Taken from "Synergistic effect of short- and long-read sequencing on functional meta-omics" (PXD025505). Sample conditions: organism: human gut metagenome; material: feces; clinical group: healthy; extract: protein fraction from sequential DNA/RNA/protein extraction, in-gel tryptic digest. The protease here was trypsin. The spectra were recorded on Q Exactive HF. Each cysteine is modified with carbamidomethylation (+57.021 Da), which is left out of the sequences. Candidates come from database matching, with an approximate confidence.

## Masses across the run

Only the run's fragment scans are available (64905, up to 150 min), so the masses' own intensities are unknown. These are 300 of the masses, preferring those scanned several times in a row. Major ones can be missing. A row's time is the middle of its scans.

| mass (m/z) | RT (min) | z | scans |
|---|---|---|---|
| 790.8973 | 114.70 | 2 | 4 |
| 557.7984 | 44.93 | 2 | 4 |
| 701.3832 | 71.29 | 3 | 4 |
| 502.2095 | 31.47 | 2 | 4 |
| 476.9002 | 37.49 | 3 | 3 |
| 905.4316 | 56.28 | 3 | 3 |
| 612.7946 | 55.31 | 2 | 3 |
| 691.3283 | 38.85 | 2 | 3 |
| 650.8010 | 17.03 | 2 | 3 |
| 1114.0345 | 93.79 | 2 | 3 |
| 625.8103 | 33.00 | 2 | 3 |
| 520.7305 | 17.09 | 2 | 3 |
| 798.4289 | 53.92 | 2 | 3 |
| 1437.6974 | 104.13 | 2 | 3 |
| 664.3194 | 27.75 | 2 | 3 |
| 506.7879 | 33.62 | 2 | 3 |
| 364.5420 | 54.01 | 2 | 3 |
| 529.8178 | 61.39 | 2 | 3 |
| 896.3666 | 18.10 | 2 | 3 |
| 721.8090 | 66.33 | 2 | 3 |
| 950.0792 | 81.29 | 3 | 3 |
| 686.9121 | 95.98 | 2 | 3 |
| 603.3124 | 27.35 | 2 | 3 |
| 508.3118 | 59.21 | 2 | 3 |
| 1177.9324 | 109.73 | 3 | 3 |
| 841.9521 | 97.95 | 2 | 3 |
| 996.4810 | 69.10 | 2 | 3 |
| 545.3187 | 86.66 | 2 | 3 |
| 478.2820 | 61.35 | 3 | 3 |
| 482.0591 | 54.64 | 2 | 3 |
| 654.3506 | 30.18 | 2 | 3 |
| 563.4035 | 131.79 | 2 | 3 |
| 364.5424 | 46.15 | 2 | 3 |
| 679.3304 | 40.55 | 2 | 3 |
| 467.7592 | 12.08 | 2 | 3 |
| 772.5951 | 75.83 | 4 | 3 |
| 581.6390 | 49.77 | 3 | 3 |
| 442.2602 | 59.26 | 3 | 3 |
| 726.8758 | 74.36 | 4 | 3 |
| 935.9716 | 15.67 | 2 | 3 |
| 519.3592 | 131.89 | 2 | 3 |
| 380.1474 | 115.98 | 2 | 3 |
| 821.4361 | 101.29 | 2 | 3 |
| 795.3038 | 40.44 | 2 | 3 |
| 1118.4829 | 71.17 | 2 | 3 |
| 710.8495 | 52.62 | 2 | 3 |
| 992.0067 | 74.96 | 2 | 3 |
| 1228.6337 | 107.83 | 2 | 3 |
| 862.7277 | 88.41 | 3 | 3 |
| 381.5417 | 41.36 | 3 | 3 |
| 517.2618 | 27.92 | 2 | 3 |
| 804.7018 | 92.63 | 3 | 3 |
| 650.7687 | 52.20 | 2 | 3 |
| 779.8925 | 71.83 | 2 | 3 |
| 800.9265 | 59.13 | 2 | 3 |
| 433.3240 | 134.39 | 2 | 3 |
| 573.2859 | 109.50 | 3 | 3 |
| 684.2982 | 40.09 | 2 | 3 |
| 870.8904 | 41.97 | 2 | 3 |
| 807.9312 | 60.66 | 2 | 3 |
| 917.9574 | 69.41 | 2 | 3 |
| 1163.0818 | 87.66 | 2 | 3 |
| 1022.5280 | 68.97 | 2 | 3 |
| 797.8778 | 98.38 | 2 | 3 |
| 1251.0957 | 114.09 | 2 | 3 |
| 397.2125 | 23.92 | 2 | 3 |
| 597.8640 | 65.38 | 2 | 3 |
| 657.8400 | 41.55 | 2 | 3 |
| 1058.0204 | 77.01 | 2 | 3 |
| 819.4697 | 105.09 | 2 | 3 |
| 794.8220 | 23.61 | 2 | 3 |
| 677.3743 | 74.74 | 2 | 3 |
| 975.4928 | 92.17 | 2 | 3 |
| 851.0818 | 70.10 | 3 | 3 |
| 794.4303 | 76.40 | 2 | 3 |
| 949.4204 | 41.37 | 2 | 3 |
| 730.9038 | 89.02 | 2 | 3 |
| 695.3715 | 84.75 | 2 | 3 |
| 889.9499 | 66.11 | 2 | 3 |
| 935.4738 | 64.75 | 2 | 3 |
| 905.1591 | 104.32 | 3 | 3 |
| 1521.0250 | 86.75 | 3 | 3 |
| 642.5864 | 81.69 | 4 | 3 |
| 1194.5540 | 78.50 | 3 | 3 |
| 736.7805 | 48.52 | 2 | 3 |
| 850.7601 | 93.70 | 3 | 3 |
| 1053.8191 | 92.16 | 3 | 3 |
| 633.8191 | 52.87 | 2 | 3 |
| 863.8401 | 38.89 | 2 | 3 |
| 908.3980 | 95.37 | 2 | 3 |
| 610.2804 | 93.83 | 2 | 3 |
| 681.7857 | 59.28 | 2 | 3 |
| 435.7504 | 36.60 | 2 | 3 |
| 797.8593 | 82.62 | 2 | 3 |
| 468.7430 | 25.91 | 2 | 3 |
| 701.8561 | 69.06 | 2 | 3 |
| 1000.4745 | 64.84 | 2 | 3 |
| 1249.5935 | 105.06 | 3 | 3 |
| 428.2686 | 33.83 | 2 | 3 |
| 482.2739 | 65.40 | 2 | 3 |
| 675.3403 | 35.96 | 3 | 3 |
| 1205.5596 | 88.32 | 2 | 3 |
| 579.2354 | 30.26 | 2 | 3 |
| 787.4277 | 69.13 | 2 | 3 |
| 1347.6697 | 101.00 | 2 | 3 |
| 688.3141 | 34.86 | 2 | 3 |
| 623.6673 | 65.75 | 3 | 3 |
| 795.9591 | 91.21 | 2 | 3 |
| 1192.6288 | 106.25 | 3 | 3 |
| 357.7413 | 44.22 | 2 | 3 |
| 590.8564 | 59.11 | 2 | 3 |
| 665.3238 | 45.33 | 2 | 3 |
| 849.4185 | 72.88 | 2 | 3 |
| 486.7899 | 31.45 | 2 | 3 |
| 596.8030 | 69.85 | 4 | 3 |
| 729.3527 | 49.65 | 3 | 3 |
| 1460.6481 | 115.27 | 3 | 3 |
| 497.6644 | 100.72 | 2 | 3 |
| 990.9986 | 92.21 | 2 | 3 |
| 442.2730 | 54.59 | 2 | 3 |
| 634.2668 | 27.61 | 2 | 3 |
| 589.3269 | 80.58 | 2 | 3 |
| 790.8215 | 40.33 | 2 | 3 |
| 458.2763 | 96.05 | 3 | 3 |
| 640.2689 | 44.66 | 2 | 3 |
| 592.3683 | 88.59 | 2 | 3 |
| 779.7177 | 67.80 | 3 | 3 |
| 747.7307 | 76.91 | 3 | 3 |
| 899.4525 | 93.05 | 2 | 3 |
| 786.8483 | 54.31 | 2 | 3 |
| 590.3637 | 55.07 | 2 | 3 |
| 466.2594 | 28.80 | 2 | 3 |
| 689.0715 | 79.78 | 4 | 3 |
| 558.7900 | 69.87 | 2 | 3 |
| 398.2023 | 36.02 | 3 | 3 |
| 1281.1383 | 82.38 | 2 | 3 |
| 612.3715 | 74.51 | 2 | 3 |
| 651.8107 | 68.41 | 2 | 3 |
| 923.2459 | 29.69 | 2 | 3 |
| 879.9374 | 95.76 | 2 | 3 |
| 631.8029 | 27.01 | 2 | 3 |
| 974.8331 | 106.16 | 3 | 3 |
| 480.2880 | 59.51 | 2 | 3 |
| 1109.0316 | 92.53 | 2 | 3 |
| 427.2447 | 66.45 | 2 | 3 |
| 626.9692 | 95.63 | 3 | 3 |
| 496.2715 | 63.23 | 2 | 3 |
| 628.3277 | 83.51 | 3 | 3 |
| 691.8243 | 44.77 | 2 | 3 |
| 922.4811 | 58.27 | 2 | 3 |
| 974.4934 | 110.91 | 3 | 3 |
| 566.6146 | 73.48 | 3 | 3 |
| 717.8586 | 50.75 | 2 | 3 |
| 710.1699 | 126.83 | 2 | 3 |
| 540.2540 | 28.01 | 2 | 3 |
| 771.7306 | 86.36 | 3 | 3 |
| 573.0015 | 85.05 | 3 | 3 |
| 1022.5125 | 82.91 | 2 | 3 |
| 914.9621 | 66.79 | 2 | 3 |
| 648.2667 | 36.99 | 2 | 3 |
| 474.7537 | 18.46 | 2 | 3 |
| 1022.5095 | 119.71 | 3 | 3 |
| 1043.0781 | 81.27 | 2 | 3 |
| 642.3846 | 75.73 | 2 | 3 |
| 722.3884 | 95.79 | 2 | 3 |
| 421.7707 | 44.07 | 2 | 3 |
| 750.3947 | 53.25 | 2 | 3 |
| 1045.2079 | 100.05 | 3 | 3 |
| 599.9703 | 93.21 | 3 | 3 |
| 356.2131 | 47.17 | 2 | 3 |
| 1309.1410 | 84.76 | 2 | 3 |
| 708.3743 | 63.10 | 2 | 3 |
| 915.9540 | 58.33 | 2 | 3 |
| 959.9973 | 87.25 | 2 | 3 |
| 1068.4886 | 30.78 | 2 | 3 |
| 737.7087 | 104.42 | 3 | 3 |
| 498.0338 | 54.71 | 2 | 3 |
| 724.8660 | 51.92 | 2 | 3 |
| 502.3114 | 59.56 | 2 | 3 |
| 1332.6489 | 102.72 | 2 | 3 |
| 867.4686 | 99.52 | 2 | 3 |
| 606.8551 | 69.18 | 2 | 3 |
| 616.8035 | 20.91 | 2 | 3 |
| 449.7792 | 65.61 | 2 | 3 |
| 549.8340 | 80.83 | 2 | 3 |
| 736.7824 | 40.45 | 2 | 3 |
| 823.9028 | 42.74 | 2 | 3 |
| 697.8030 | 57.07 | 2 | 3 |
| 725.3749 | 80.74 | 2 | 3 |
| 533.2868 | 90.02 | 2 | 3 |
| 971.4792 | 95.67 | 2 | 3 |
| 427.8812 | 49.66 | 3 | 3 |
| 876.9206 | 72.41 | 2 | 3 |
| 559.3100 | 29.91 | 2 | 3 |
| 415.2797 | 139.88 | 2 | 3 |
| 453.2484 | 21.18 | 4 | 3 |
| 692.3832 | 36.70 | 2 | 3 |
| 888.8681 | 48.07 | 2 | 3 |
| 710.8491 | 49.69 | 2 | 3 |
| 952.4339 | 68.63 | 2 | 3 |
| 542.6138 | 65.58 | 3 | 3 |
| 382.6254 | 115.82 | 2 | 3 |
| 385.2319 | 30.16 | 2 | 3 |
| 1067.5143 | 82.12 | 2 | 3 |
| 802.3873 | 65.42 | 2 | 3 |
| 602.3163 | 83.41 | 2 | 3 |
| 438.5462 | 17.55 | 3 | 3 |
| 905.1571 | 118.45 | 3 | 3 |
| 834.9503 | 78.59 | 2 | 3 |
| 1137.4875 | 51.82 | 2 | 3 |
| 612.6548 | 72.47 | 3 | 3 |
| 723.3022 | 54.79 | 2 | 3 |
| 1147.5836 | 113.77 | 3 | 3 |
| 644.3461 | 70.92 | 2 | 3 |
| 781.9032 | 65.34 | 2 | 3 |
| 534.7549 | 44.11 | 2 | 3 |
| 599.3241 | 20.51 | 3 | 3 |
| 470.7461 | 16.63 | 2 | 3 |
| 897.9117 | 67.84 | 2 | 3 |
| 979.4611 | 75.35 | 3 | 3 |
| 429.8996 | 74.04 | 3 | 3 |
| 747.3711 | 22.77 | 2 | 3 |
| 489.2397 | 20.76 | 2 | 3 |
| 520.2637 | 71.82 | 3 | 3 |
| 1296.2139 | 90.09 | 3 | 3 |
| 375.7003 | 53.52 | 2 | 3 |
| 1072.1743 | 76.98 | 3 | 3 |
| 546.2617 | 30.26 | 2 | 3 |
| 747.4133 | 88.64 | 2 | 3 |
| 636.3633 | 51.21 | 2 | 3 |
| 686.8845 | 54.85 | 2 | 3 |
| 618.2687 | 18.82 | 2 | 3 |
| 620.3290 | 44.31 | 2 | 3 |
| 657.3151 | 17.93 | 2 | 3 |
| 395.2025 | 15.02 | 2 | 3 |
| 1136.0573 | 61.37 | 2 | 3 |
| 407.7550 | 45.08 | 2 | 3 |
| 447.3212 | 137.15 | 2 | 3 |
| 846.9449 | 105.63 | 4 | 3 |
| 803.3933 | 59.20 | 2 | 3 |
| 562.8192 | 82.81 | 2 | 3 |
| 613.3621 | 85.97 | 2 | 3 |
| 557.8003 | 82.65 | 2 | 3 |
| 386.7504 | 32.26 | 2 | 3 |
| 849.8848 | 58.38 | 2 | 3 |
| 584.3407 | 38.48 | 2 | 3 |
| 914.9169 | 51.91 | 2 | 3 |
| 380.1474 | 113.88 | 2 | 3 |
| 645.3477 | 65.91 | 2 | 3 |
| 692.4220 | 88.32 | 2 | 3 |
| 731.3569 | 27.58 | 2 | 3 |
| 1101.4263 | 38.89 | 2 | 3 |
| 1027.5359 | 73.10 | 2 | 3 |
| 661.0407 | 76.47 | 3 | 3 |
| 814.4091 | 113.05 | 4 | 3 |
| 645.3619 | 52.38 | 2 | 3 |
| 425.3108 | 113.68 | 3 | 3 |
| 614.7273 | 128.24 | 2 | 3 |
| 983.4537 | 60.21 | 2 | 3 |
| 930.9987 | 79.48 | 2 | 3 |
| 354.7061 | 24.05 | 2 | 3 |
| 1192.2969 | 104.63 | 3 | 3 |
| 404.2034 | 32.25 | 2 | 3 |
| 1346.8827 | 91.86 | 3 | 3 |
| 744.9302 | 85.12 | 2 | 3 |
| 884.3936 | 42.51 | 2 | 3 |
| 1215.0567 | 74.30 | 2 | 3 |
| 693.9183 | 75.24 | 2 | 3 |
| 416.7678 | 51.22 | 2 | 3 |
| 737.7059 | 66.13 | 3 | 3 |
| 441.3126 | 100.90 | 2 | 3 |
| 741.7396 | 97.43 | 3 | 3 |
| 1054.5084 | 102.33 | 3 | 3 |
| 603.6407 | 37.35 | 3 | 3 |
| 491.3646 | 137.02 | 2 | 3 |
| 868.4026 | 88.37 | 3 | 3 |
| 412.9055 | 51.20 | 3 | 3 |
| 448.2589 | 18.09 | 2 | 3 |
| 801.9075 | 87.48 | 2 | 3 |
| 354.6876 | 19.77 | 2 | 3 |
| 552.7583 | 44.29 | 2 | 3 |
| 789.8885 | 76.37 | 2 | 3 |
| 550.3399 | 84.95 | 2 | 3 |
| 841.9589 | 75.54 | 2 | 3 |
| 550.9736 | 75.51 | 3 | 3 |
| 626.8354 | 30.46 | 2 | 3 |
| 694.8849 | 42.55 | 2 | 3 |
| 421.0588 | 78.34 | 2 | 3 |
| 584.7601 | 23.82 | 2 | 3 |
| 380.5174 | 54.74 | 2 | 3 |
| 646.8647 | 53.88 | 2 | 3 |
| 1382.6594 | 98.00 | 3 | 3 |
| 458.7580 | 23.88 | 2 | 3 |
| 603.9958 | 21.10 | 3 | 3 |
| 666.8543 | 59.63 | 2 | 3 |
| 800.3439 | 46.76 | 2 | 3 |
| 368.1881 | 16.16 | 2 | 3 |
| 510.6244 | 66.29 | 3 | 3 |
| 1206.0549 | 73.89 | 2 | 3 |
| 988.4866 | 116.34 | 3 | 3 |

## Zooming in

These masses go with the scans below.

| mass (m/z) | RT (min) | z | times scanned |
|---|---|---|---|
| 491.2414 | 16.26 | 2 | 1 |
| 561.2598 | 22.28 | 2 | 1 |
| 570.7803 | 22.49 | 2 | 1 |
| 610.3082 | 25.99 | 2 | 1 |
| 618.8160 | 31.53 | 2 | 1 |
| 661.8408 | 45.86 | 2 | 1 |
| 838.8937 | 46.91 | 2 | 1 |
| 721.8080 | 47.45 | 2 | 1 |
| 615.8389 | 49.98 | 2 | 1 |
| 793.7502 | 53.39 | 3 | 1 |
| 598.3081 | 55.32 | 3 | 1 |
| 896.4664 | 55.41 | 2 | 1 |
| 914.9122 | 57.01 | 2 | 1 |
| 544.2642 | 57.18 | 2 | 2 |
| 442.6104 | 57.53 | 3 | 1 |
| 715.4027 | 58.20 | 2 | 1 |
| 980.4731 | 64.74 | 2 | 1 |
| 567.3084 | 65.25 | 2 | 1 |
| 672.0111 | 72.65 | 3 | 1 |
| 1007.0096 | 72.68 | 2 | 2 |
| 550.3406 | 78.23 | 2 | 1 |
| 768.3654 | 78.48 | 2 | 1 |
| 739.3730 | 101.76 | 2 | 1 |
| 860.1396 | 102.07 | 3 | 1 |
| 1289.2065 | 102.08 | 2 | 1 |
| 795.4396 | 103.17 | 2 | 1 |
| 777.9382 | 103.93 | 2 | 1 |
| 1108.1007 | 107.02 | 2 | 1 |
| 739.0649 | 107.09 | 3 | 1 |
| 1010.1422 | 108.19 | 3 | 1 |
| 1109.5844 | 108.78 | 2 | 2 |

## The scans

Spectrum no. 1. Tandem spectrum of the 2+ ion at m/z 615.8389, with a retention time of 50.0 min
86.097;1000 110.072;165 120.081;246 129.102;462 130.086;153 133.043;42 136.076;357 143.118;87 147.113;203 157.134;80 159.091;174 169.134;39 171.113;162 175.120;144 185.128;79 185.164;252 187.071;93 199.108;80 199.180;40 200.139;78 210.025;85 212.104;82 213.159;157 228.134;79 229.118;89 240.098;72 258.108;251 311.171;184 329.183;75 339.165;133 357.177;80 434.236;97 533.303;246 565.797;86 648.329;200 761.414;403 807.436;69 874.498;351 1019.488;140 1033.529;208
Suggested sequence: EGAVIIDVGTTR [high, 99%]
Fragment ions:
| m/z | ion |
|---|---|
| 86.097 | L/I immonium |
| 143.118 | internal-AV-CO |
| 171.113 | internal-AV |
| 175.120 | y1 |
| 185.164 | internal-VI-CO |
| 187.071 | b2 |
| 213.159 | internal-VI |
| 228.134 | internal-GAV |
| 229.118 | internal-ID |
| 240.098 | b3-H2O |
| 258.108 | b3 |
| 329.183 | a4 |
| 339.165 | b4-H2O |
| 357.177 | b4 |
| 434.236 | y4 |
| 533.303 | y5 |
| 648.329 | y6 |
| 761.414 | y7 |
| 874.498 | y8 |

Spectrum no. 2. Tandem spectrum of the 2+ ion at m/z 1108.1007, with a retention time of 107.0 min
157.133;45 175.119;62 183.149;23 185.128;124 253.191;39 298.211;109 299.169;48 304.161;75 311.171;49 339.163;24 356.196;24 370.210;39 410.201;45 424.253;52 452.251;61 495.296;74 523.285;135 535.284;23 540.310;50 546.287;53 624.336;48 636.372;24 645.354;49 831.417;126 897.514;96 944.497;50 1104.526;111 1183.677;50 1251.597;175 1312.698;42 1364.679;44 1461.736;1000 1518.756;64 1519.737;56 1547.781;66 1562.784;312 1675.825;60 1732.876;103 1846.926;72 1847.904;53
Suggested sequence: LALANGLTPIFCIGEVLEER [fairly high, 90%]
Fragment ions:
| m/z | ion |
|---|---|
| 157.133 | a2 |
| 175.119 | y1 |
| 185.128 | b2 |
| 298.211 | b3 |
| 299.169 | internal-LAN |
| 304.161 | y2 |
| 370.210 | internal-ALAN |
| 523.285 | b6-NH3 |
| 540.310 | b6 |
| 546.287 | y4 |
| 636.372 | b7-NH3 |
| 645.354 | y5 |
| 831.417 | y7 |
| 944.497 | y8 |
| 1104.526 | y9 |
| 1251.597 | y10 |
| 1364.679 | y11 |
| 1461.736 | y12 |
| 1562.784 | y13 |
| 1732.876 | y15 |
| 1846.926 | y16 |

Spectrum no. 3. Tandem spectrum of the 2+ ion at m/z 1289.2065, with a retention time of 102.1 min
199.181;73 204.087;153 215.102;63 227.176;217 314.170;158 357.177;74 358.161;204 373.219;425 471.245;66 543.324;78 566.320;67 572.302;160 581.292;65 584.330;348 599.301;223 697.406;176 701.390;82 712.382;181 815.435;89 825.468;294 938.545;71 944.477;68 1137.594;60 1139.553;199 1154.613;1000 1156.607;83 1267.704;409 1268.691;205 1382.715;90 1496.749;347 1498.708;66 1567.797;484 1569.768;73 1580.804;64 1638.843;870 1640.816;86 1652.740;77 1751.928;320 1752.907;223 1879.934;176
Suggested sequence: LIIEDLQIAANDLPIENASGLPTR picked at isotope +1 [high, 99%]
Fragment ions:
| m/z | ion |
|---|---|
| 199.181 | a2 |
| 227.176 | b2 |
| 357.177 | internal-DLQ |
| 358.161 | internal-IED |
| 373.219 | y3 |
| 471.245 | internal-IIED |
| 543.324 | y5 |
| 566.320 | b5-H2O |
| 584.330 | b5 |
| 697.406 | b6 |
| 701.390 | y7 |
| 815.435 | y8 |
| 825.468 | b7 |
| 938.545 | b8 |
| 944.477 | y9 |
| 1137.594 | y11-NH3 |
| 1154.613 | y11 |
| 1267.704 | y12 |
| 1382.715 | y13 |
| 1496.749 | y14 |
| 1567.797 | y15 |
| 1638.843 | y16 |
| 1751.928 | y17 |

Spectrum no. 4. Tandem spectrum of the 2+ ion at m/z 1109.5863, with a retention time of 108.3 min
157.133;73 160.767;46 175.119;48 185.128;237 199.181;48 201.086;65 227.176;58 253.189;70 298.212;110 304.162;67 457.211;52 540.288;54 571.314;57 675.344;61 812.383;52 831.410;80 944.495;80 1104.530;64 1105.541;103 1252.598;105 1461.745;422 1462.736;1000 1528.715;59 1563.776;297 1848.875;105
Suggested sequence: LALAN(+0.98)GLTPIFCIGEVLEER picked at isotope +2 [fairly high, 90%]
Fragment ions:
| m/z | ion |
|---|---|
| 157.133 | a2 |
| 175.119 | y1 |
| 185.128 | b2 |
| 298.212 | b3 |
| 304.162 | y2 |
| 831.410 | y7 |
| 944.495 | y8 |
| 1104.530 | y9 |
| 1105.541 | y9 M+1 |
| 1461.745 | y12 |

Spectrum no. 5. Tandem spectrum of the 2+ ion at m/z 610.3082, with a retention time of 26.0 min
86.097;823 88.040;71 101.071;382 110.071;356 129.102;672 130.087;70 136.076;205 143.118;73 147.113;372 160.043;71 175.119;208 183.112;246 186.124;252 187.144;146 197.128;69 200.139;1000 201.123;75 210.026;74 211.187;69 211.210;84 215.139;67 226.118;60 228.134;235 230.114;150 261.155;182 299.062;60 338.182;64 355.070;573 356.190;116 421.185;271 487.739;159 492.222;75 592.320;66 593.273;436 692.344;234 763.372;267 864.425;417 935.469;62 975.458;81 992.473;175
Suggested sequence: NLQTAVTACNK [high, 99%]
Fragment ions:
| m/z | ion |
|---|---|
| 86.097 | L/I immonium |
| 101.071 | Q immonium |
| 129.102 | y1-H2O |
| 130.087 | y1-NH3 |
| 147.113 | y1 |
| 183.112 | internal-VT-H2O |
| 200.139 | a2 |
| 201.123 | internal-VT |
| 228.134 | b2 |
| 230.114 | internal-QT |
| 261.155 | y2 |
| 338.182 | b3-H2O |
| 356.190 | b3 |
| 421.185 | y3 |
| 487.739 | y9-H2O²⁺ |
| 492.222 | y4 |
| 593.273 | y5 |
| 692.344 | y6 |
| 763.372 | y7 |
| 864.425 | y8 |
| 975.458 | y9-NH3 |
| 992.473 | y9 |

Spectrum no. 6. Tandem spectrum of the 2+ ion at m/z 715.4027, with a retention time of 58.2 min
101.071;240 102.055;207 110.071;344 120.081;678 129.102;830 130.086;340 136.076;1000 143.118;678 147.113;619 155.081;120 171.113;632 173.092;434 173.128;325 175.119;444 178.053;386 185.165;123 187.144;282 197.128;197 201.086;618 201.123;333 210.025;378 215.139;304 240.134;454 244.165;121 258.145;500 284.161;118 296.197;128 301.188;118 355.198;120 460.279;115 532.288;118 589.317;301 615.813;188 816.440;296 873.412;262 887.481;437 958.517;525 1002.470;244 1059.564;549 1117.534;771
Suggested sequence: VASLTAAQVEEIAK [fairly high, 90%]
Fragment ions:
| m/z | ion |
|---|---|
| 101.071 | Q immonium |
| 102.055 | E immonium |
| 129.102 | y1-H2O |
| 130.086 | y1-NH3 |
| 143.118 | a2 |
| 147.113 | y1 |
| 171.113 | b2 |
| 201.123 | y2-NH3 |
| 240.134 | b3-H2O |
| 258.145 | b3 |
| 460.279 | y4 |
| 589.317 | y5 |
| 816.440 | y7 |
| 887.481 | y8 |
| 958.517 | y9 |
| 1059.564 | y10 |

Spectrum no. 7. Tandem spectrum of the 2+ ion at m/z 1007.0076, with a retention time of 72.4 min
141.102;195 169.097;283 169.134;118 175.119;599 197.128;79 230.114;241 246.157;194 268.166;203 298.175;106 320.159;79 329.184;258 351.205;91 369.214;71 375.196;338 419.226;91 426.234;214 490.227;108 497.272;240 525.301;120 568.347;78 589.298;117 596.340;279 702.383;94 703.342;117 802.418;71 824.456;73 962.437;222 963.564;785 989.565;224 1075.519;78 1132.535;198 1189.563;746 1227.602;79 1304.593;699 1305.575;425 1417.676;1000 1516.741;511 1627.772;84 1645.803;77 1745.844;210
Suggested sequence: APVTQVLDGGLCVNVDEAR [high, 99%]
Fragment ions:
| m/z | ion |
|---|---|
| 141.102 | a2 |
| 169.097 | b2 |
| 169.134 | internal-PV-CO |
| 175.119 | y1 |
| 197.128 | internal-PV |
| 230.114 | internal-TQ |
| 246.157 | y2 |
| 268.166 | b3 |
| 298.175 | internal-PVT |
| 329.184 | internal-VTQ |
| 351.205 | b4-H2O |
| 369.214 | b4 |
| 375.196 | y3 |
| 426.234 | internal-PVTQ |
| 490.227 | y4 |
| 497.272 | b5 |
| 525.301 | internal-PVTQV |
| 568.347 | a6 |
| 589.298 | y5 |
| 596.340 | b6 |
| 703.342 | y6 |
| 824.456 | b8 |
| 962.437 | y8 |
| 1075.519 | y9 |
| 1132.535 | y10 |
| 1189.563 | y11 |
| 1304.593 | y12 |
| 1417.676 | y13 |
| 1516.741 | y14 |
| 1627.772 | y15-NH3 |
| 1745.844 | y16 |

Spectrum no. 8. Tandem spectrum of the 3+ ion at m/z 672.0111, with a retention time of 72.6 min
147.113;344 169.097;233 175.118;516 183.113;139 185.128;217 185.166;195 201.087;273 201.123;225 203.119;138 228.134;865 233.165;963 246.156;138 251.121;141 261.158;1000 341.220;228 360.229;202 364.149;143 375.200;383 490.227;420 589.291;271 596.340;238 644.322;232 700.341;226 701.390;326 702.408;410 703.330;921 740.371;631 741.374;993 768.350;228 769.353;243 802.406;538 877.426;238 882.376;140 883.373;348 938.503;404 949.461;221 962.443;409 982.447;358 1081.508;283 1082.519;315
Suggested sequence: APVTQVLDGGLCVNVDEAR picked at isotope +1 [high, 99%]
Fragment ions:
| m/z | ion |
|---|---|
| 169.097 | b2 |
| 175.118 | y1 |
| 228.134 | internal-GGL |
| 246.156 | y2 |
| 341.220 | internal-QVL |
| 375.200 | y3 |
| 490.227 | y4 |
| 589.291 | y5 |
| 596.340 | b6 |
| 700.341 | y13-H2O²⁺ |
| 703.330 | y6 |
| 802.406 | y7 |
| 938.503 | b10 |
| 962.443 | y8 |

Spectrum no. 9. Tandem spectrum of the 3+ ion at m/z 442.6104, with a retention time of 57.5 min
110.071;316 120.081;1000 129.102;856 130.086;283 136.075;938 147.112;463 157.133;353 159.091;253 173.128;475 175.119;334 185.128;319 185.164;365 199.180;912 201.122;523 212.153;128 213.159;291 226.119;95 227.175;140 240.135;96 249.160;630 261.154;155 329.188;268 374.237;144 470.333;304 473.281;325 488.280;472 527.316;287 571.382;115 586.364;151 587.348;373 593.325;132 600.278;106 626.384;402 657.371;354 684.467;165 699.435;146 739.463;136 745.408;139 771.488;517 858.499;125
Suggested sequence: KADLVVLVGGLNK [high, 99%]
Fragment ions:
| m/z | ion |
|---|---|
| 129.102 | y1-H2O |
| 130.086 | y1-NH3 |
| 147.112 | y1 |
| 261.154 | y2 |
| 374.237 | y3 |
| 488.280 | y5 |
| 527.316 | b5 |
| 587.348 | y6 |
| 626.384 | b6 |
| 739.463 | b7 |

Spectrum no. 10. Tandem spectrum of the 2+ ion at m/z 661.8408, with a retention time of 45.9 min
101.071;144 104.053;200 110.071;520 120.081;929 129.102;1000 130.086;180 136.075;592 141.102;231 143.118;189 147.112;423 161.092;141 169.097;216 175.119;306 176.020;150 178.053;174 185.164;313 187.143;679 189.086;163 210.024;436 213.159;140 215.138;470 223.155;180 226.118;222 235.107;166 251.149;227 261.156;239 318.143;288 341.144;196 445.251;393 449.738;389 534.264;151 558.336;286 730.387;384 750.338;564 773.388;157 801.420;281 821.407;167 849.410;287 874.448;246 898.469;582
Suggested sequence: TSFLTHEVFNK [high, 99%]
Fragment ions:
| m/z | ion |
|---|---|
| 110.071 | H immonium |
| 120.081 | F immonium |
| 129.102 | y1-H2O |
| 130.086 | y1-NH3 |
| 147.112 | y1 |
| 161.092 | a2 |
| 189.086 | b2 |
| 261.156 | y2 |
| 318.143 | b3-H2O |
| 773.388 | y6 |
| 874.448 | y7 |

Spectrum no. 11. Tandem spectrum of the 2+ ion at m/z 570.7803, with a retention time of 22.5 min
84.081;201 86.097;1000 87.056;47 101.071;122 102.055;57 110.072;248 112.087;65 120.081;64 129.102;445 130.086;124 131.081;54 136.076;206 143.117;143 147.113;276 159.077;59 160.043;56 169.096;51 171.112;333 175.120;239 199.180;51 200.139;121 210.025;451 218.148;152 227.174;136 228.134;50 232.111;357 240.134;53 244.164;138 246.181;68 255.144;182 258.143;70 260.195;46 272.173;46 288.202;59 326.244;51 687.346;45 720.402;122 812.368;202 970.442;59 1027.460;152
Suggested sequence: IGSAGSYTADAK [high, 99%]
Fragment ions:
| m/z | ion |
|---|---|
| 84.081 | K-NH3 immonium |
| 86.097 | L/I immonium |
| 129.102 | y1-H2O |
| 130.086 | y1-NH3 |
| 131.081 | internal-SA-CO |
| 136.076 | Y immonium |
| 143.117 | a2 |
| 147.113 | y1 |
| 159.077 | internal-SA |
| 171.112 | b2 |
| 200.139 | y2-H2O |
| 218.148 | y2 |
| 240.134 | b3-H2O |
| 258.143 | b3 |
| 812.368 | y8 |
| 970.442 | y10 |
| 1027.460 | y11 |

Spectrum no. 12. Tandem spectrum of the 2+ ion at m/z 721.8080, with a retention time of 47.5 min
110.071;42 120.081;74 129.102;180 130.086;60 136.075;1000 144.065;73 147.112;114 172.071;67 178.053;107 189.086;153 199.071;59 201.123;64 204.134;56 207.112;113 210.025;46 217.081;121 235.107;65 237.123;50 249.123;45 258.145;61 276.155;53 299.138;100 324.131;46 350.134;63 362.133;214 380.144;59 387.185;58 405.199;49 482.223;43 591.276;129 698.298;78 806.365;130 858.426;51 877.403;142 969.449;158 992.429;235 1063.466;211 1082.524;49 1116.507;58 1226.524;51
Suggested sequence: DTYADASQWEEK [high, 99%]
Fragment ions:
| m/z | ion |
|---|---|
| 129.102 | y1-H2O |
| 130.086 | y1-NH3 |
| 136.075 | Y immonium |
| 147.112 | y1 |
| 189.086 | a2 |
| 199.071 | b2-H2O |
| 207.112 | internal-YA-CO |
| 217.081 | b2 |
| 235.107 | internal-YA |
| 258.145 | y2-H2O |
| 276.155 | y2 |
| 350.134 | internal-YAD |
| 362.133 | b3-H2O |
| 380.144 | b3 |
| 387.185 | y3-H2O |
| 405.199 | y3 |
| 591.276 | y4 |
| 806.365 | y6 |
| 877.403 | y7 |
| 992.429 | y8 |
| 1063.466 | y9 |
| 1226.524 | y10 |

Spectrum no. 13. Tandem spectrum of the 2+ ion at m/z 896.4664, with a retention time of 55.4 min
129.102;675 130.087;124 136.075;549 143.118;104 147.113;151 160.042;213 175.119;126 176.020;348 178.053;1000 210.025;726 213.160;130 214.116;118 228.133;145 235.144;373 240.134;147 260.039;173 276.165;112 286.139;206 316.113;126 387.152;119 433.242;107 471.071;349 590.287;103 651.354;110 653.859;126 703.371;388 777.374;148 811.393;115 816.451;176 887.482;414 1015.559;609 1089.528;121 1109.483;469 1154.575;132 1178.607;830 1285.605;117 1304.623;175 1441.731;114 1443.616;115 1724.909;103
Suggested sequence: AVDAEKYQALLANETR [high, 99%]
Fragment ions:
| m/z | ion |
|---|---|
| 136.075 | Y immonium |
| 143.118 | a2 |
| 175.119 | y1 |
| 276.165 | y2 |
| 286.139 | b3 |
| 316.113 | internal-DAE |
| 590.287 | y5 |
| 653.859 | y11²⁺ |
| 703.371 | y6 |
| 777.374 | b7 |
| 816.451 | y7 |
| 887.482 | y8 |
| 1015.559 | y9 |
| 1178.607 | y10 |

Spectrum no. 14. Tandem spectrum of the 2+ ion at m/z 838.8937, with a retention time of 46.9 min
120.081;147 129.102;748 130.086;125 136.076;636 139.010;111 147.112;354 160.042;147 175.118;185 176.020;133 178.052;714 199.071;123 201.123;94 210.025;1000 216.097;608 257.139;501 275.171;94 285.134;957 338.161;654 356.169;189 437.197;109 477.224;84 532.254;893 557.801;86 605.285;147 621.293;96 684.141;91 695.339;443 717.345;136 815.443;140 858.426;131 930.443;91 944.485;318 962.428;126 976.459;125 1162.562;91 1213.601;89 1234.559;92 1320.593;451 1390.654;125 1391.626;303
Suggested sequence: HFAPNFLEDQSNEK picked at isotope +1 [fairly high, 90%]
Fragment ions:
| m/z | ion |
|---|---|
| 120.081 | F immonium |
| 129.102 | y1-H2O |
| 130.086 | y1-NH3 |
| 147.112 | y1 |
| 257.139 | a2 |
| 285.134 | b2 |
| 338.161 | b3-H2O |
| 356.169 | b3 |
| 477.224 | y4 |
| 605.285 | y5 |
| 962.428 | y8 |
| 1320.593 | y11 |
| 1391.626 | y12 |

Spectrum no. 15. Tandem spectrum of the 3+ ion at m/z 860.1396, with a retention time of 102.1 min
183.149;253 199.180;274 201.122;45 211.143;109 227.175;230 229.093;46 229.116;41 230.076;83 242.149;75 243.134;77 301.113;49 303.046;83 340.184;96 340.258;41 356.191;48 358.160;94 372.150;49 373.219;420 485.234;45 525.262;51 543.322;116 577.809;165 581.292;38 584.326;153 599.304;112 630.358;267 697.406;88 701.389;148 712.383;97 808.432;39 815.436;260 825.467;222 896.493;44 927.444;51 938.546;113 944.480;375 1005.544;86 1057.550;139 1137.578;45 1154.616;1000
Suggested sequence: LIIEDLQIAANDLPIENASGLPTR picked at isotope +2 [fairly high, 90%] or LIIEDLQIAAN(+0.98)DLPIENASGLPTR picked at isotope +1 [very low, 10%]
Fragment ions (best match):
| m/z | ion |
|---|---|
| 183.149 | internal-LP-CO |
| 199.180 | a2 |
| 201.122 | internal-DL-CO |
| 211.143 | internal-LP |
| 227.175 | b2 |
| 229.116 | internal-DL |
| 230.076 | internal-ND |
| 242.149 | internal-LQ |
| 243.134 | internal-IE |
| 301.113 | internal-AND |
| 340.184 | internal-PIE |
| 340.258 | b3 |
| 356.191 | y3-NH3 |
| 358.160 | internal-IED |
| 372.150 | internal-AAND |
| 373.219 | y3 |
| 525.262 | internal-PIENA |
| 543.322 | y5 |
| 577.809 | y11²⁺ |
| 584.326 | b5 |
| 630.358 | y6 |
| 697.406 | b6 |
| 701.389 | y7 |
| 808.432 | b7-NH3 |
| 815.436 | y8 |
| 825.467 | b7 |
| 927.444 | y9-NH3 |
| 938.546 | b8 |
| 944.480 | y9 |
| 1057.550 | y10 |
| 1137.578 | y11-NH3 |
| 1154.616 | y11 |

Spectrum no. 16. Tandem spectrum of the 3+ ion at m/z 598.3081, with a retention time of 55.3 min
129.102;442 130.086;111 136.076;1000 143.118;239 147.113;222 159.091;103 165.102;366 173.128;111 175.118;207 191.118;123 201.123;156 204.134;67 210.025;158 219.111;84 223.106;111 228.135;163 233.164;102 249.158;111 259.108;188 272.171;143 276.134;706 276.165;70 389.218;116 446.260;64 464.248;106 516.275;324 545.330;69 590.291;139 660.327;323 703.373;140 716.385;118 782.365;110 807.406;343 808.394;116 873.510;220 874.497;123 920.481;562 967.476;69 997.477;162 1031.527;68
Suggested sequence: AVDAEKYQ(+0.98)ALLANETR [low, 45%] or AVDAEKYQALLANETR picked at isotope +1 [very low, 15%]
Fragment ions (best match):
| m/z | ion |
|---|---|
| 136.076 | Y immonium |
| 143.118 | a2 |
| 175.118 | y1 |
| 276.165 | y2 |
| 590.291 | y5 |
| 703.373 | y6 |

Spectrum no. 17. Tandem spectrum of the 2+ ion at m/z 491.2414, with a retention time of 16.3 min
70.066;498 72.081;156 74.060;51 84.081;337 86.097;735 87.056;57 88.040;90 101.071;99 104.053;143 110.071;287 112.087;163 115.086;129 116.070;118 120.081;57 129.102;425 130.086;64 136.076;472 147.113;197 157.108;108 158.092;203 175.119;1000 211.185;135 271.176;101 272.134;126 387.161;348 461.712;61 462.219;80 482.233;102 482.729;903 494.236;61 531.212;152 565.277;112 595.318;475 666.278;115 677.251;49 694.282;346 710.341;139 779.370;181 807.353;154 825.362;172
Suggested sequence: RDDGSYIR [high, 99%]
Fragment ions:
| m/z | ion |
|---|---|
| 86.097 | L/I immonium |
| 88.040 | D immonium |
| 112.087 | R-NH3 immonium |
| 136.076 | Y immonium |
| 157.108 | y1-H2O |
| 158.092 | y1-NH3 |
| 175.119 | y1 |
| 271.176 | y2-NH3 |
| 272.134 | b2 |
| 387.161 | b3 |
| 482.233 | parent-H2O²⁺ |
| 482.729 | parent-NH3²⁺ |
| 531.212 | b5 |
| 595.318 | y5 |
| 666.278 | a6 |
| 677.251 | b6-NH3 |
| 694.282 | b6 |
| 710.341 | y6 |
| 807.353 | b7 |
| 825.362 | y7 |

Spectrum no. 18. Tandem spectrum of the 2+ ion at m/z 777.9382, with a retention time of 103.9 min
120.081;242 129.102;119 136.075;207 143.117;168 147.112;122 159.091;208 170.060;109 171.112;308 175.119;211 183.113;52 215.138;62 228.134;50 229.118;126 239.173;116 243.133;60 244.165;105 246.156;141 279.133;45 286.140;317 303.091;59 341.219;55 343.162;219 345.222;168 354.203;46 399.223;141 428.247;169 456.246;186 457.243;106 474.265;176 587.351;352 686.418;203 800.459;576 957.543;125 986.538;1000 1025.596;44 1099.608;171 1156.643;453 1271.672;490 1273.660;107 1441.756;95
Suggested sequence: IGIDGLWNVLEVAR [high, 99%]
Fragment ions:
| m/z | ion |
|---|---|
| 143.117 | a2 |
| 159.091 | W immonium |
| 171.112 | b2 |
| 175.119 | y1 |
| 215.138 | internal-LE-CO |
| 229.118 | internal-ID |
| 243.133 | internal-LE |
| 246.156 | y2 |
| 286.140 | internal-GID |
| 343.162 | internal-GIDG |
| 345.222 | y3 |
| 399.223 | b4 |
| 428.247 | a5 |
| 456.246 | b5 |
| 457.243 | y4-NH3 |
| 474.265 | y4 |
| 587.351 | y5 |
| 686.418 | y6 |
| 800.459 | y7 |
| 986.538 | y8 |
| 1156.643 | y10 |
| 1271.672 | y11 |

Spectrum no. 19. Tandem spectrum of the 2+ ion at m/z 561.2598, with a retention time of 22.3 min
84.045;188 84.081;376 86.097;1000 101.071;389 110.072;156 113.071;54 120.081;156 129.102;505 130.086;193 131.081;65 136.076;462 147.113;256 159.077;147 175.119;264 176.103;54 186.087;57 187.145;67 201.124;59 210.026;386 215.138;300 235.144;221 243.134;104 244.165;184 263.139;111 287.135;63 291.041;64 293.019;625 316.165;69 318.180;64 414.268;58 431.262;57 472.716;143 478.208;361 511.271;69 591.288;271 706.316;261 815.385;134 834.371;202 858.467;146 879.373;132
Suggested sequence: TGQQDIGMDR picked at isotope +1 [high, 99%]
Fragment ions:
| m/z | ion |
|---|---|
| 84.045 | Q-NH3 immonium |
| 86.097 | L/I immonium |
| 101.071 | Q immonium |
| 131.081 | a2 |
| 159.077 | b2 |
| 175.119 | y1 |
| 287.135 | b3 |
| 472.716 | y8-H2O²⁺ |
| 478.208 | y4 |
| 591.288 | y5 |
| 706.316 | y6 |
| 834.371 | y7 |

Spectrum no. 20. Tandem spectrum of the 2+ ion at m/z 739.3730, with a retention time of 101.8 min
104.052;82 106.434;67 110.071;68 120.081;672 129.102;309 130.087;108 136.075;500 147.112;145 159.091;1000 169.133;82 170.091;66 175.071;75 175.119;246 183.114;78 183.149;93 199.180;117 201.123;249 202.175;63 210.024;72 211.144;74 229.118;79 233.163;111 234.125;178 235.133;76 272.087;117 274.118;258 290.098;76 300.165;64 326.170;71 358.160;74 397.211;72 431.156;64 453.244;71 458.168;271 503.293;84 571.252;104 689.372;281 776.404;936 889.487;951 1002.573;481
Suggested sequence: DSSWLLSWTLNR [fairly high, 95%]
Fragment ions:
| m/z | ion |
|---|---|
| 159.091 | W immonium |
| 175.071 | a2 |
| 175.119 | y1 |
| 183.114 | internal-LS-H2O |
| 201.123 | internal-LS |
| 272.087 | b3-H2O |
| 274.118 | internal-SW |
| 290.098 | b3 |
| 458.168 | b4-H2O |
| 503.293 | y4 |
| 571.252 | b5-H2O |
| 689.372 | y5 |
| 776.404 | y6 |
| 889.487 | y7 |
| 1002.573 | y8 |

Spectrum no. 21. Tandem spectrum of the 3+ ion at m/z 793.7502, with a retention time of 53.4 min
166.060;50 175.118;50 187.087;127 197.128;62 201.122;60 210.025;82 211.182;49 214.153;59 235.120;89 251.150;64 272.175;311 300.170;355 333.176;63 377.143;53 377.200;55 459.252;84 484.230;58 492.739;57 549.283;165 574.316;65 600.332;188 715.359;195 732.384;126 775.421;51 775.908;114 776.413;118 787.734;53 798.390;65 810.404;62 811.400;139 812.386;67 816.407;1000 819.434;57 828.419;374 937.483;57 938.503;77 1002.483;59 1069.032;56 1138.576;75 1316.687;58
Suggested sequence: QLSLDRDPHGNVQVSLIETEK picked at isotope +1 [medium, 75%]
Fragment ions:
| m/z | ion |
|---|---|
| 214.153 | a2 |
| 377.200 | y3 |
| 775.908 | y14²⁺ |
| 776.413 | y14²⁺ M+1 |
| 787.734 | parent-NH3³⁺ |
| 810.404 | b7-H2O |
| 811.400 | b7-NH3 |
| 819.434 | y7 |
| 828.419 | b7 |
| 1069.032 | y19²⁺ |
| 1316.687 | y12 |

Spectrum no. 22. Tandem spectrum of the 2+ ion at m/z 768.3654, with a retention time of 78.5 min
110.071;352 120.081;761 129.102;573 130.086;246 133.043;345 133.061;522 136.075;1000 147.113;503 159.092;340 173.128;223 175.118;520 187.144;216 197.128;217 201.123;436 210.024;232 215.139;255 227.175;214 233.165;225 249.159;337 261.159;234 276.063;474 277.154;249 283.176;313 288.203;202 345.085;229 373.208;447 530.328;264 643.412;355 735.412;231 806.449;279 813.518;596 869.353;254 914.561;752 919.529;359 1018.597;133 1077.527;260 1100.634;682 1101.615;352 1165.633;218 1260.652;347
Suggested sequence: DCCGETGIIEILR [high, 99%]
Fragment ions:
| m/z | ion |
|---|---|
| 133.043 | C(cam) immonium |
| 175.118 | y1 |
| 276.063 | b2 |
| 288.203 | y2 |
| 530.328 | y4 |
| 643.412 | y5 |
| 813.518 | y7 |
| 914.561 | y8 |
| 1100.634 | y10 |
| 1260.652 | y11 |

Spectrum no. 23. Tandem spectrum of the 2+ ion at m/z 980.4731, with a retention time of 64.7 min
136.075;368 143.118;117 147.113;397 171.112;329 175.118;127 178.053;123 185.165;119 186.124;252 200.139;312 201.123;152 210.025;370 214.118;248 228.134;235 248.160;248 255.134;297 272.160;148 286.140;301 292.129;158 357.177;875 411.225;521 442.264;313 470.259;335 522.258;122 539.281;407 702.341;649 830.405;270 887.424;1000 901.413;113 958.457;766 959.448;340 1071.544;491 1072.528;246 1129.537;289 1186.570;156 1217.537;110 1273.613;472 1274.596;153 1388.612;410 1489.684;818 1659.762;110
Suggested sequence: ADIGLTDSDLAGQYQYTK picked at isotope +1 [high, 99%]
Fragment ions:
| m/z | ion |
|---|---|
| 136.075 | Y immonium |
| 143.118 | internal-IG-CO |
| 147.113 | y1 |
| 171.112 | internal-IG |
| 248.160 | y2 |
| 272.160 | a3 |
| 286.140 | internal-DIG |
| 292.129 | internal-QY |
| 357.177 | b4 |
| 411.225 | y3 |
| 442.264 | a5 |
| 470.259 | b5 |
| 522.258 | y4-NH3 |
| 539.281 | y4 |
| 702.341 | y5 |
| 830.405 | y6 |
| 887.424 | y7 |
| 958.457 | y8 |
| 1071.544 | y9 |
| 1072.528 | b11 |
| 1129.537 | b12 |
| 1186.570 | y10 |
| 1273.613 | y11 |
| 1388.612 | y12 |
| 1489.684 | y13 |
| 1659.762 | y15 |

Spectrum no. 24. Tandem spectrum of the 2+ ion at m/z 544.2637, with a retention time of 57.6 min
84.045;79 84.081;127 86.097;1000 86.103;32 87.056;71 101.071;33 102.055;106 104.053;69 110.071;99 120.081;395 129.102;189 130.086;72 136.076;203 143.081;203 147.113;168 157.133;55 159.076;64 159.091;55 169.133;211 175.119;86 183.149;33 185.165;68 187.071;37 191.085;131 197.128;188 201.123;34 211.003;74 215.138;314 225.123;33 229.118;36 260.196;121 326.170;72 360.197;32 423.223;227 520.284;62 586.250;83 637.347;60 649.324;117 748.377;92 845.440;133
Suggested sequence: SMTMFLTEK [very low, 35%]
Fragment ions:
| m/z | ion |
|---|---|
| 84.045 | E-H2O immonium |
| 84.081 | K-NH3 immonium |
| 86.097 | L/I immonium |
| 102.055 | E immonium |
| 104.053 | M immonium |
| 120.081 | F immonium |
| 129.102 | y1-H2O |
| 130.086 | y1-NH3 |
| 147.113 | y1 |
| 191.085 | a2 |
| 637.347 | y5 |

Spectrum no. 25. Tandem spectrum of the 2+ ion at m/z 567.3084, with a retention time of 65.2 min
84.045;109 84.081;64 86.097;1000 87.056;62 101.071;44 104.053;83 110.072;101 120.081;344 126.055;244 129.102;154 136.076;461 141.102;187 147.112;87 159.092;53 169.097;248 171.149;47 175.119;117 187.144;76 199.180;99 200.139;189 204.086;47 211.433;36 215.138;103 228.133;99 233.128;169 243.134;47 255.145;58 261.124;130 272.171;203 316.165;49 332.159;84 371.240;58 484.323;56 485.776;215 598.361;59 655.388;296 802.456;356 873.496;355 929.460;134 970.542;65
Suggested sequence: YPAFGNLVPR [high, 99%]
Fragment ions:
| m/z | ion |
|---|---|
| 86.097 | L/I immonium |
| 87.056 | N immonium |
| 120.081 | F immonium |
| 136.076 | Y immonium |
| 141.102 | internal-PA-CO |
| 169.097 | internal-PA |
| 175.119 | y1 |
| 200.139 | internal-NL-CO |
| 228.133 | internal-NL |
| 233.128 | a2 |
| 255.145 | y2-NH3 |
| 261.124 | b2 |
| 272.171 | y2 |
| 316.165 | internal-PAF |
| 332.159 | b3 |
| 371.240 | y3 |
| 484.323 | y4 |
| 485.776 | y9²⁺ |
| 598.361 | y5 |
| 655.388 | y6 |
| 802.456 | y7 |
| 873.496 | y8 |
| 970.542 | y9 |

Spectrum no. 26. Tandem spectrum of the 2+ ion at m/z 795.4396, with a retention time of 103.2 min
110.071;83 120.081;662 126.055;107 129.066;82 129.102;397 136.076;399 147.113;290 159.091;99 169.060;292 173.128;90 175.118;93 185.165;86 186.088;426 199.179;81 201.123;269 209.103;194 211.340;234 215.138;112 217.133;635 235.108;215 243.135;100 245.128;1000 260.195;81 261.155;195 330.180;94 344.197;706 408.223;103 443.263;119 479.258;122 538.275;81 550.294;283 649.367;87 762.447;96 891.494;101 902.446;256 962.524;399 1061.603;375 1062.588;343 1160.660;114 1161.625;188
Suggested sequence: GQPFVVAELVAAFNK [high, 99%]
Fragment ions:
| m/z | ion |
|---|---|
| 120.081 | F immonium |
| 129.102 | y1-H2O |
| 147.113 | y1 |
| 169.060 | b2-NH3 |
| 186.088 | b2 |
| 261.155 | y2 |
| 344.197 | internal-PFV |
| 408.223 | y3 |
| 443.263 | internal-PFVV |
| 479.258 | y4 |
| 550.294 | y5 |
| 649.367 | y6 |
| 762.447 | y7 |
| 891.494 | y8 |
| 962.524 | y9 |
| 1061.603 | y10 |
| 1160.660 | y11 |

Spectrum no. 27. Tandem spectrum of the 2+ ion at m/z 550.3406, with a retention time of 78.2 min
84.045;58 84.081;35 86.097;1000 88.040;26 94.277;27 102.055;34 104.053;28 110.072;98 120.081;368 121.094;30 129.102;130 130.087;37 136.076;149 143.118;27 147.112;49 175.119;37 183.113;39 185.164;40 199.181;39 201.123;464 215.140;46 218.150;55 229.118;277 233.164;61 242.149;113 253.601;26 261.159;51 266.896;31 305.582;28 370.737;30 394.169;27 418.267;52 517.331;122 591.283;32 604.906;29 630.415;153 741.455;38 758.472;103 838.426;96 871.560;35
Suggested sequence: DLLQIVTVAK [high, 99%]
Fragment ions:
| m/z | ion |
|---|---|
| 84.045 | Q-NH3 immonium |
| 84.081 | K-NH3 immonium |
| 86.097 | L/I immonium |
| 88.040 | a1 |
| 129.102 | y1-H2O |
| 130.087 | y1-NH3 |
| 147.112 | y1 |
| 201.123 | a2 |
| 218.150 | y2 |
| 229.118 | b2 |
| 242.149 | internal-LQ |
| 370.737 | y7-H2O²⁺ |
| 418.267 | y4 |
| 517.331 | y5 |
| 630.415 | y6 |
| 741.455 | y7-NH3 |
| 758.472 | y7 |
| 871.560 | y8 |

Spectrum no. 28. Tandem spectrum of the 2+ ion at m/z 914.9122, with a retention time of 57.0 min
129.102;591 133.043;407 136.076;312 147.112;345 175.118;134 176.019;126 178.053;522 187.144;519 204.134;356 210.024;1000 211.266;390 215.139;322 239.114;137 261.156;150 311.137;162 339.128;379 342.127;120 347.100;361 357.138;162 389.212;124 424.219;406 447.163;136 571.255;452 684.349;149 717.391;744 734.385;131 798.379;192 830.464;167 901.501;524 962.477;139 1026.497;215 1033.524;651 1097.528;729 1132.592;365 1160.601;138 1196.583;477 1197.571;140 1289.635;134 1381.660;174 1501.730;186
Suggested sequence: ADCTGQVADINLM(+15.99)GYGK [high, 99%]
Fragment ions:
| m/z | ion |
|---|---|
| 129.102 | y1-H2O |
| 133.043 | C(cam) immonium |
| 136.076 | Y immonium |
| 147.112 | y1 |
| 204.134 | y2 |
| 347.100 | b3 |
| 424.219 | y4 |
| 447.163 | internal-CTGQ |
| 571.255 | y5 |
| 684.349 | y6 |
| 734.385 | y7-CH4SO |
| 798.379 | y7 |
| 1026.497 | y9 |
| 1033.524 | y10-CH4SO |
| 1097.528 | y10 |
| 1132.592 | y11-CH4SO |
| 1196.583 | y11 |
| 1381.660 | y13 |

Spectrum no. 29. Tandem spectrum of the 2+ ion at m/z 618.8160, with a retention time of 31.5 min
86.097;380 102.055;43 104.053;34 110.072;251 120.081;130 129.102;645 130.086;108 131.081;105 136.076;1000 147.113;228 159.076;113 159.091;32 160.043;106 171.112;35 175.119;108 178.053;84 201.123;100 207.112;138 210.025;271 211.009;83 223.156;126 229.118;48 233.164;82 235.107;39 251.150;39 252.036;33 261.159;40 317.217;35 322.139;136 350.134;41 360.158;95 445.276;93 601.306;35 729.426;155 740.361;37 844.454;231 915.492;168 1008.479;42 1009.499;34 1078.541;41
Suggested sequence: SAYADGGAVGAAVK [high, 99%]
Fragment ions:
| m/z | ion |
|---|---|
| 129.102 | y1-H2O |
| 130.086 | y1-NH3 |
| 131.081 | a2 |
| 136.076 | Y immonium |
| 147.113 | y1 |
| 159.076 | b2 |
| 171.112 | internal-AV |
| 207.112 | internal-AY-CO |
| 235.107 | internal-AY |
| 317.217 | y3 |
| 322.139 | b3 |
| 350.134 | internal-YAD |
| 445.276 | y5 |
| 729.426 | y9 |
| 844.454 | y10 |
| 915.492 | y11 |
| 1078.541 | y12 |

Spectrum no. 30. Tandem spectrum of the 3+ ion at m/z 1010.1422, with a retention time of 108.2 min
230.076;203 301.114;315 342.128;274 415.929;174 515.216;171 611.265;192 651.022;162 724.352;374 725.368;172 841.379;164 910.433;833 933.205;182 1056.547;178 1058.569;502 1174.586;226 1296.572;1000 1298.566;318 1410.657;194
Suggested sequence: DNAIDVYIGDTPEDVIGDDVWAETFTR picked at isotope +2 [low, 60%]
Fragment ions:
| m/z | ion |
|---|---|
| 230.076 | b2 |
| 301.114 | b3 |
| 342.128 | internal-PED |
| 611.265 | b6-NH3 |
| 724.352 | y6 |
| 910.433 | y7 |
| 1296.572 | y11 |
| 1298.566 | y23-NH3²⁺ |

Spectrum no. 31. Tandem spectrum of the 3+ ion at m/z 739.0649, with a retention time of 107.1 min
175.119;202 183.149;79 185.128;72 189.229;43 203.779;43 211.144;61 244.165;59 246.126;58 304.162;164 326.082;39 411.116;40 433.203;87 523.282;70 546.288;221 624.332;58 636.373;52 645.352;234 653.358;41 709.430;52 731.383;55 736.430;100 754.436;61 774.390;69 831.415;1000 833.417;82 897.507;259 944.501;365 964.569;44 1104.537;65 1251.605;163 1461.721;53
Same neutral mass as scan 2, at another charge and at about the same time. Shared peaks include that scan's y2, y4, y5, y7, y8, y9, y10 and y12.
Suggested sequence: LALANGLTPIFCIGEVLEER [high, 99%]
Fragment ions:
| m/z | ion |
|---|---|
| 175.119 | y1 |
| 183.149 | internal-PI-CO |
| 185.128 | b2 |
| 211.144 | internal-PI |
| 304.162 | y2 |
| 433.203 | y3 |
| 523.282 | b6-NH3 |
| 546.288 | y4 |
| 636.373 | b7-NH3 |
| 645.352 | y5 |
| 731.383 | y12²⁺ |
| 736.430 | b8-H2O |
| 754.436 | b8 |
| 774.390 | y6 |
| 831.415 | y7 |
| 944.501 | y8 |
| 964.569 | b10 |
| 1104.537 | y9 |
| 1251.605 | y10 |
| 1461.721 | y12 |

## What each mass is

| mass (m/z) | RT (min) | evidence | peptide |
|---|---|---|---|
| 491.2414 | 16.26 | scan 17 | RDDGSYIR |
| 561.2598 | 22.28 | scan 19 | TGQQDIGMDR picked at isotope +1 |
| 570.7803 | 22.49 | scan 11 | IGSAGSYTADAK |
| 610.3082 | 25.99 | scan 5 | NLQTAVTACNK |
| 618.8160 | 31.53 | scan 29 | SAYADGGAVGAAVK |
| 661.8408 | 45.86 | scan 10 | TSFLTHEVFNK |
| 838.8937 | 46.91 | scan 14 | HFAPNFLEDQSNEK picked at isotope +1 |
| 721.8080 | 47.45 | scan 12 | DTYADASQWEEK |
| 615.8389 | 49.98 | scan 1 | EGAVIIDVGTTR |
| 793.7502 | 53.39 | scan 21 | QLSLDRDPHGNVQVSLIETEK picked at isotope +1 (uncertain) |
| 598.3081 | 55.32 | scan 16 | AVDAEKYQ(+0.98)ALLANETR (only a guess) |
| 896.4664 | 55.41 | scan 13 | AVDAEKYQALLANETR |
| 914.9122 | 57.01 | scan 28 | ADCTGQVADINLM(+15.99)GYGK |
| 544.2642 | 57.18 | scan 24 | SMTMFLTEK (only a guess) |
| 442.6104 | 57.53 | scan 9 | KADLVVLVGGLNK |
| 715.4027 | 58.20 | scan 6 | VASLTAAQVEEIAK |
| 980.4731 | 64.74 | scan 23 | ADIGLTDSDLAGQYQYTK picked at isotope +1 |
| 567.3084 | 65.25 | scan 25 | YPAFGNLVPR |
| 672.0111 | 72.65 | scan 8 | APVTQVLDGGLCVNVDEAR picked at isotope +1 |
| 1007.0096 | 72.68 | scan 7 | APVTQVLDGGLCVNVDEAR |
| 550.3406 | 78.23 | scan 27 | DLLQIVTVAK |
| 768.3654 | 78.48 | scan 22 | DCCGETGIIEILR |
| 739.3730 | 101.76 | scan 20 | DSSWLLSWTLNR |
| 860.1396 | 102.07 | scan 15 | LIIEDLQIAANDLPIENASGLPTR picked at isotope +2 |
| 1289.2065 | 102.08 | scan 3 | LIIEDLQIAANDLPIENASGLPTR picked at isotope +1 |
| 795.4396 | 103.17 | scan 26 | GQPFVVAELVAAFNK |
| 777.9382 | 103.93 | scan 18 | IGIDGLWNVLEVAR |
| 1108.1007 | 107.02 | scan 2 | LALANGLTPIFCIGEVLEER |
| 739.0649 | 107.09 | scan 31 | LALANGLTPIFCIGEVLEER |
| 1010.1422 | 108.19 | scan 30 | DNAIDVYIGDTPEDVIGDDVWAETFTR picked at isotope +2 (uncertain) |
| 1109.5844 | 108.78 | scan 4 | LALAN(+0.98)GLTPIFCIGEVLEER picked at isotope +2 |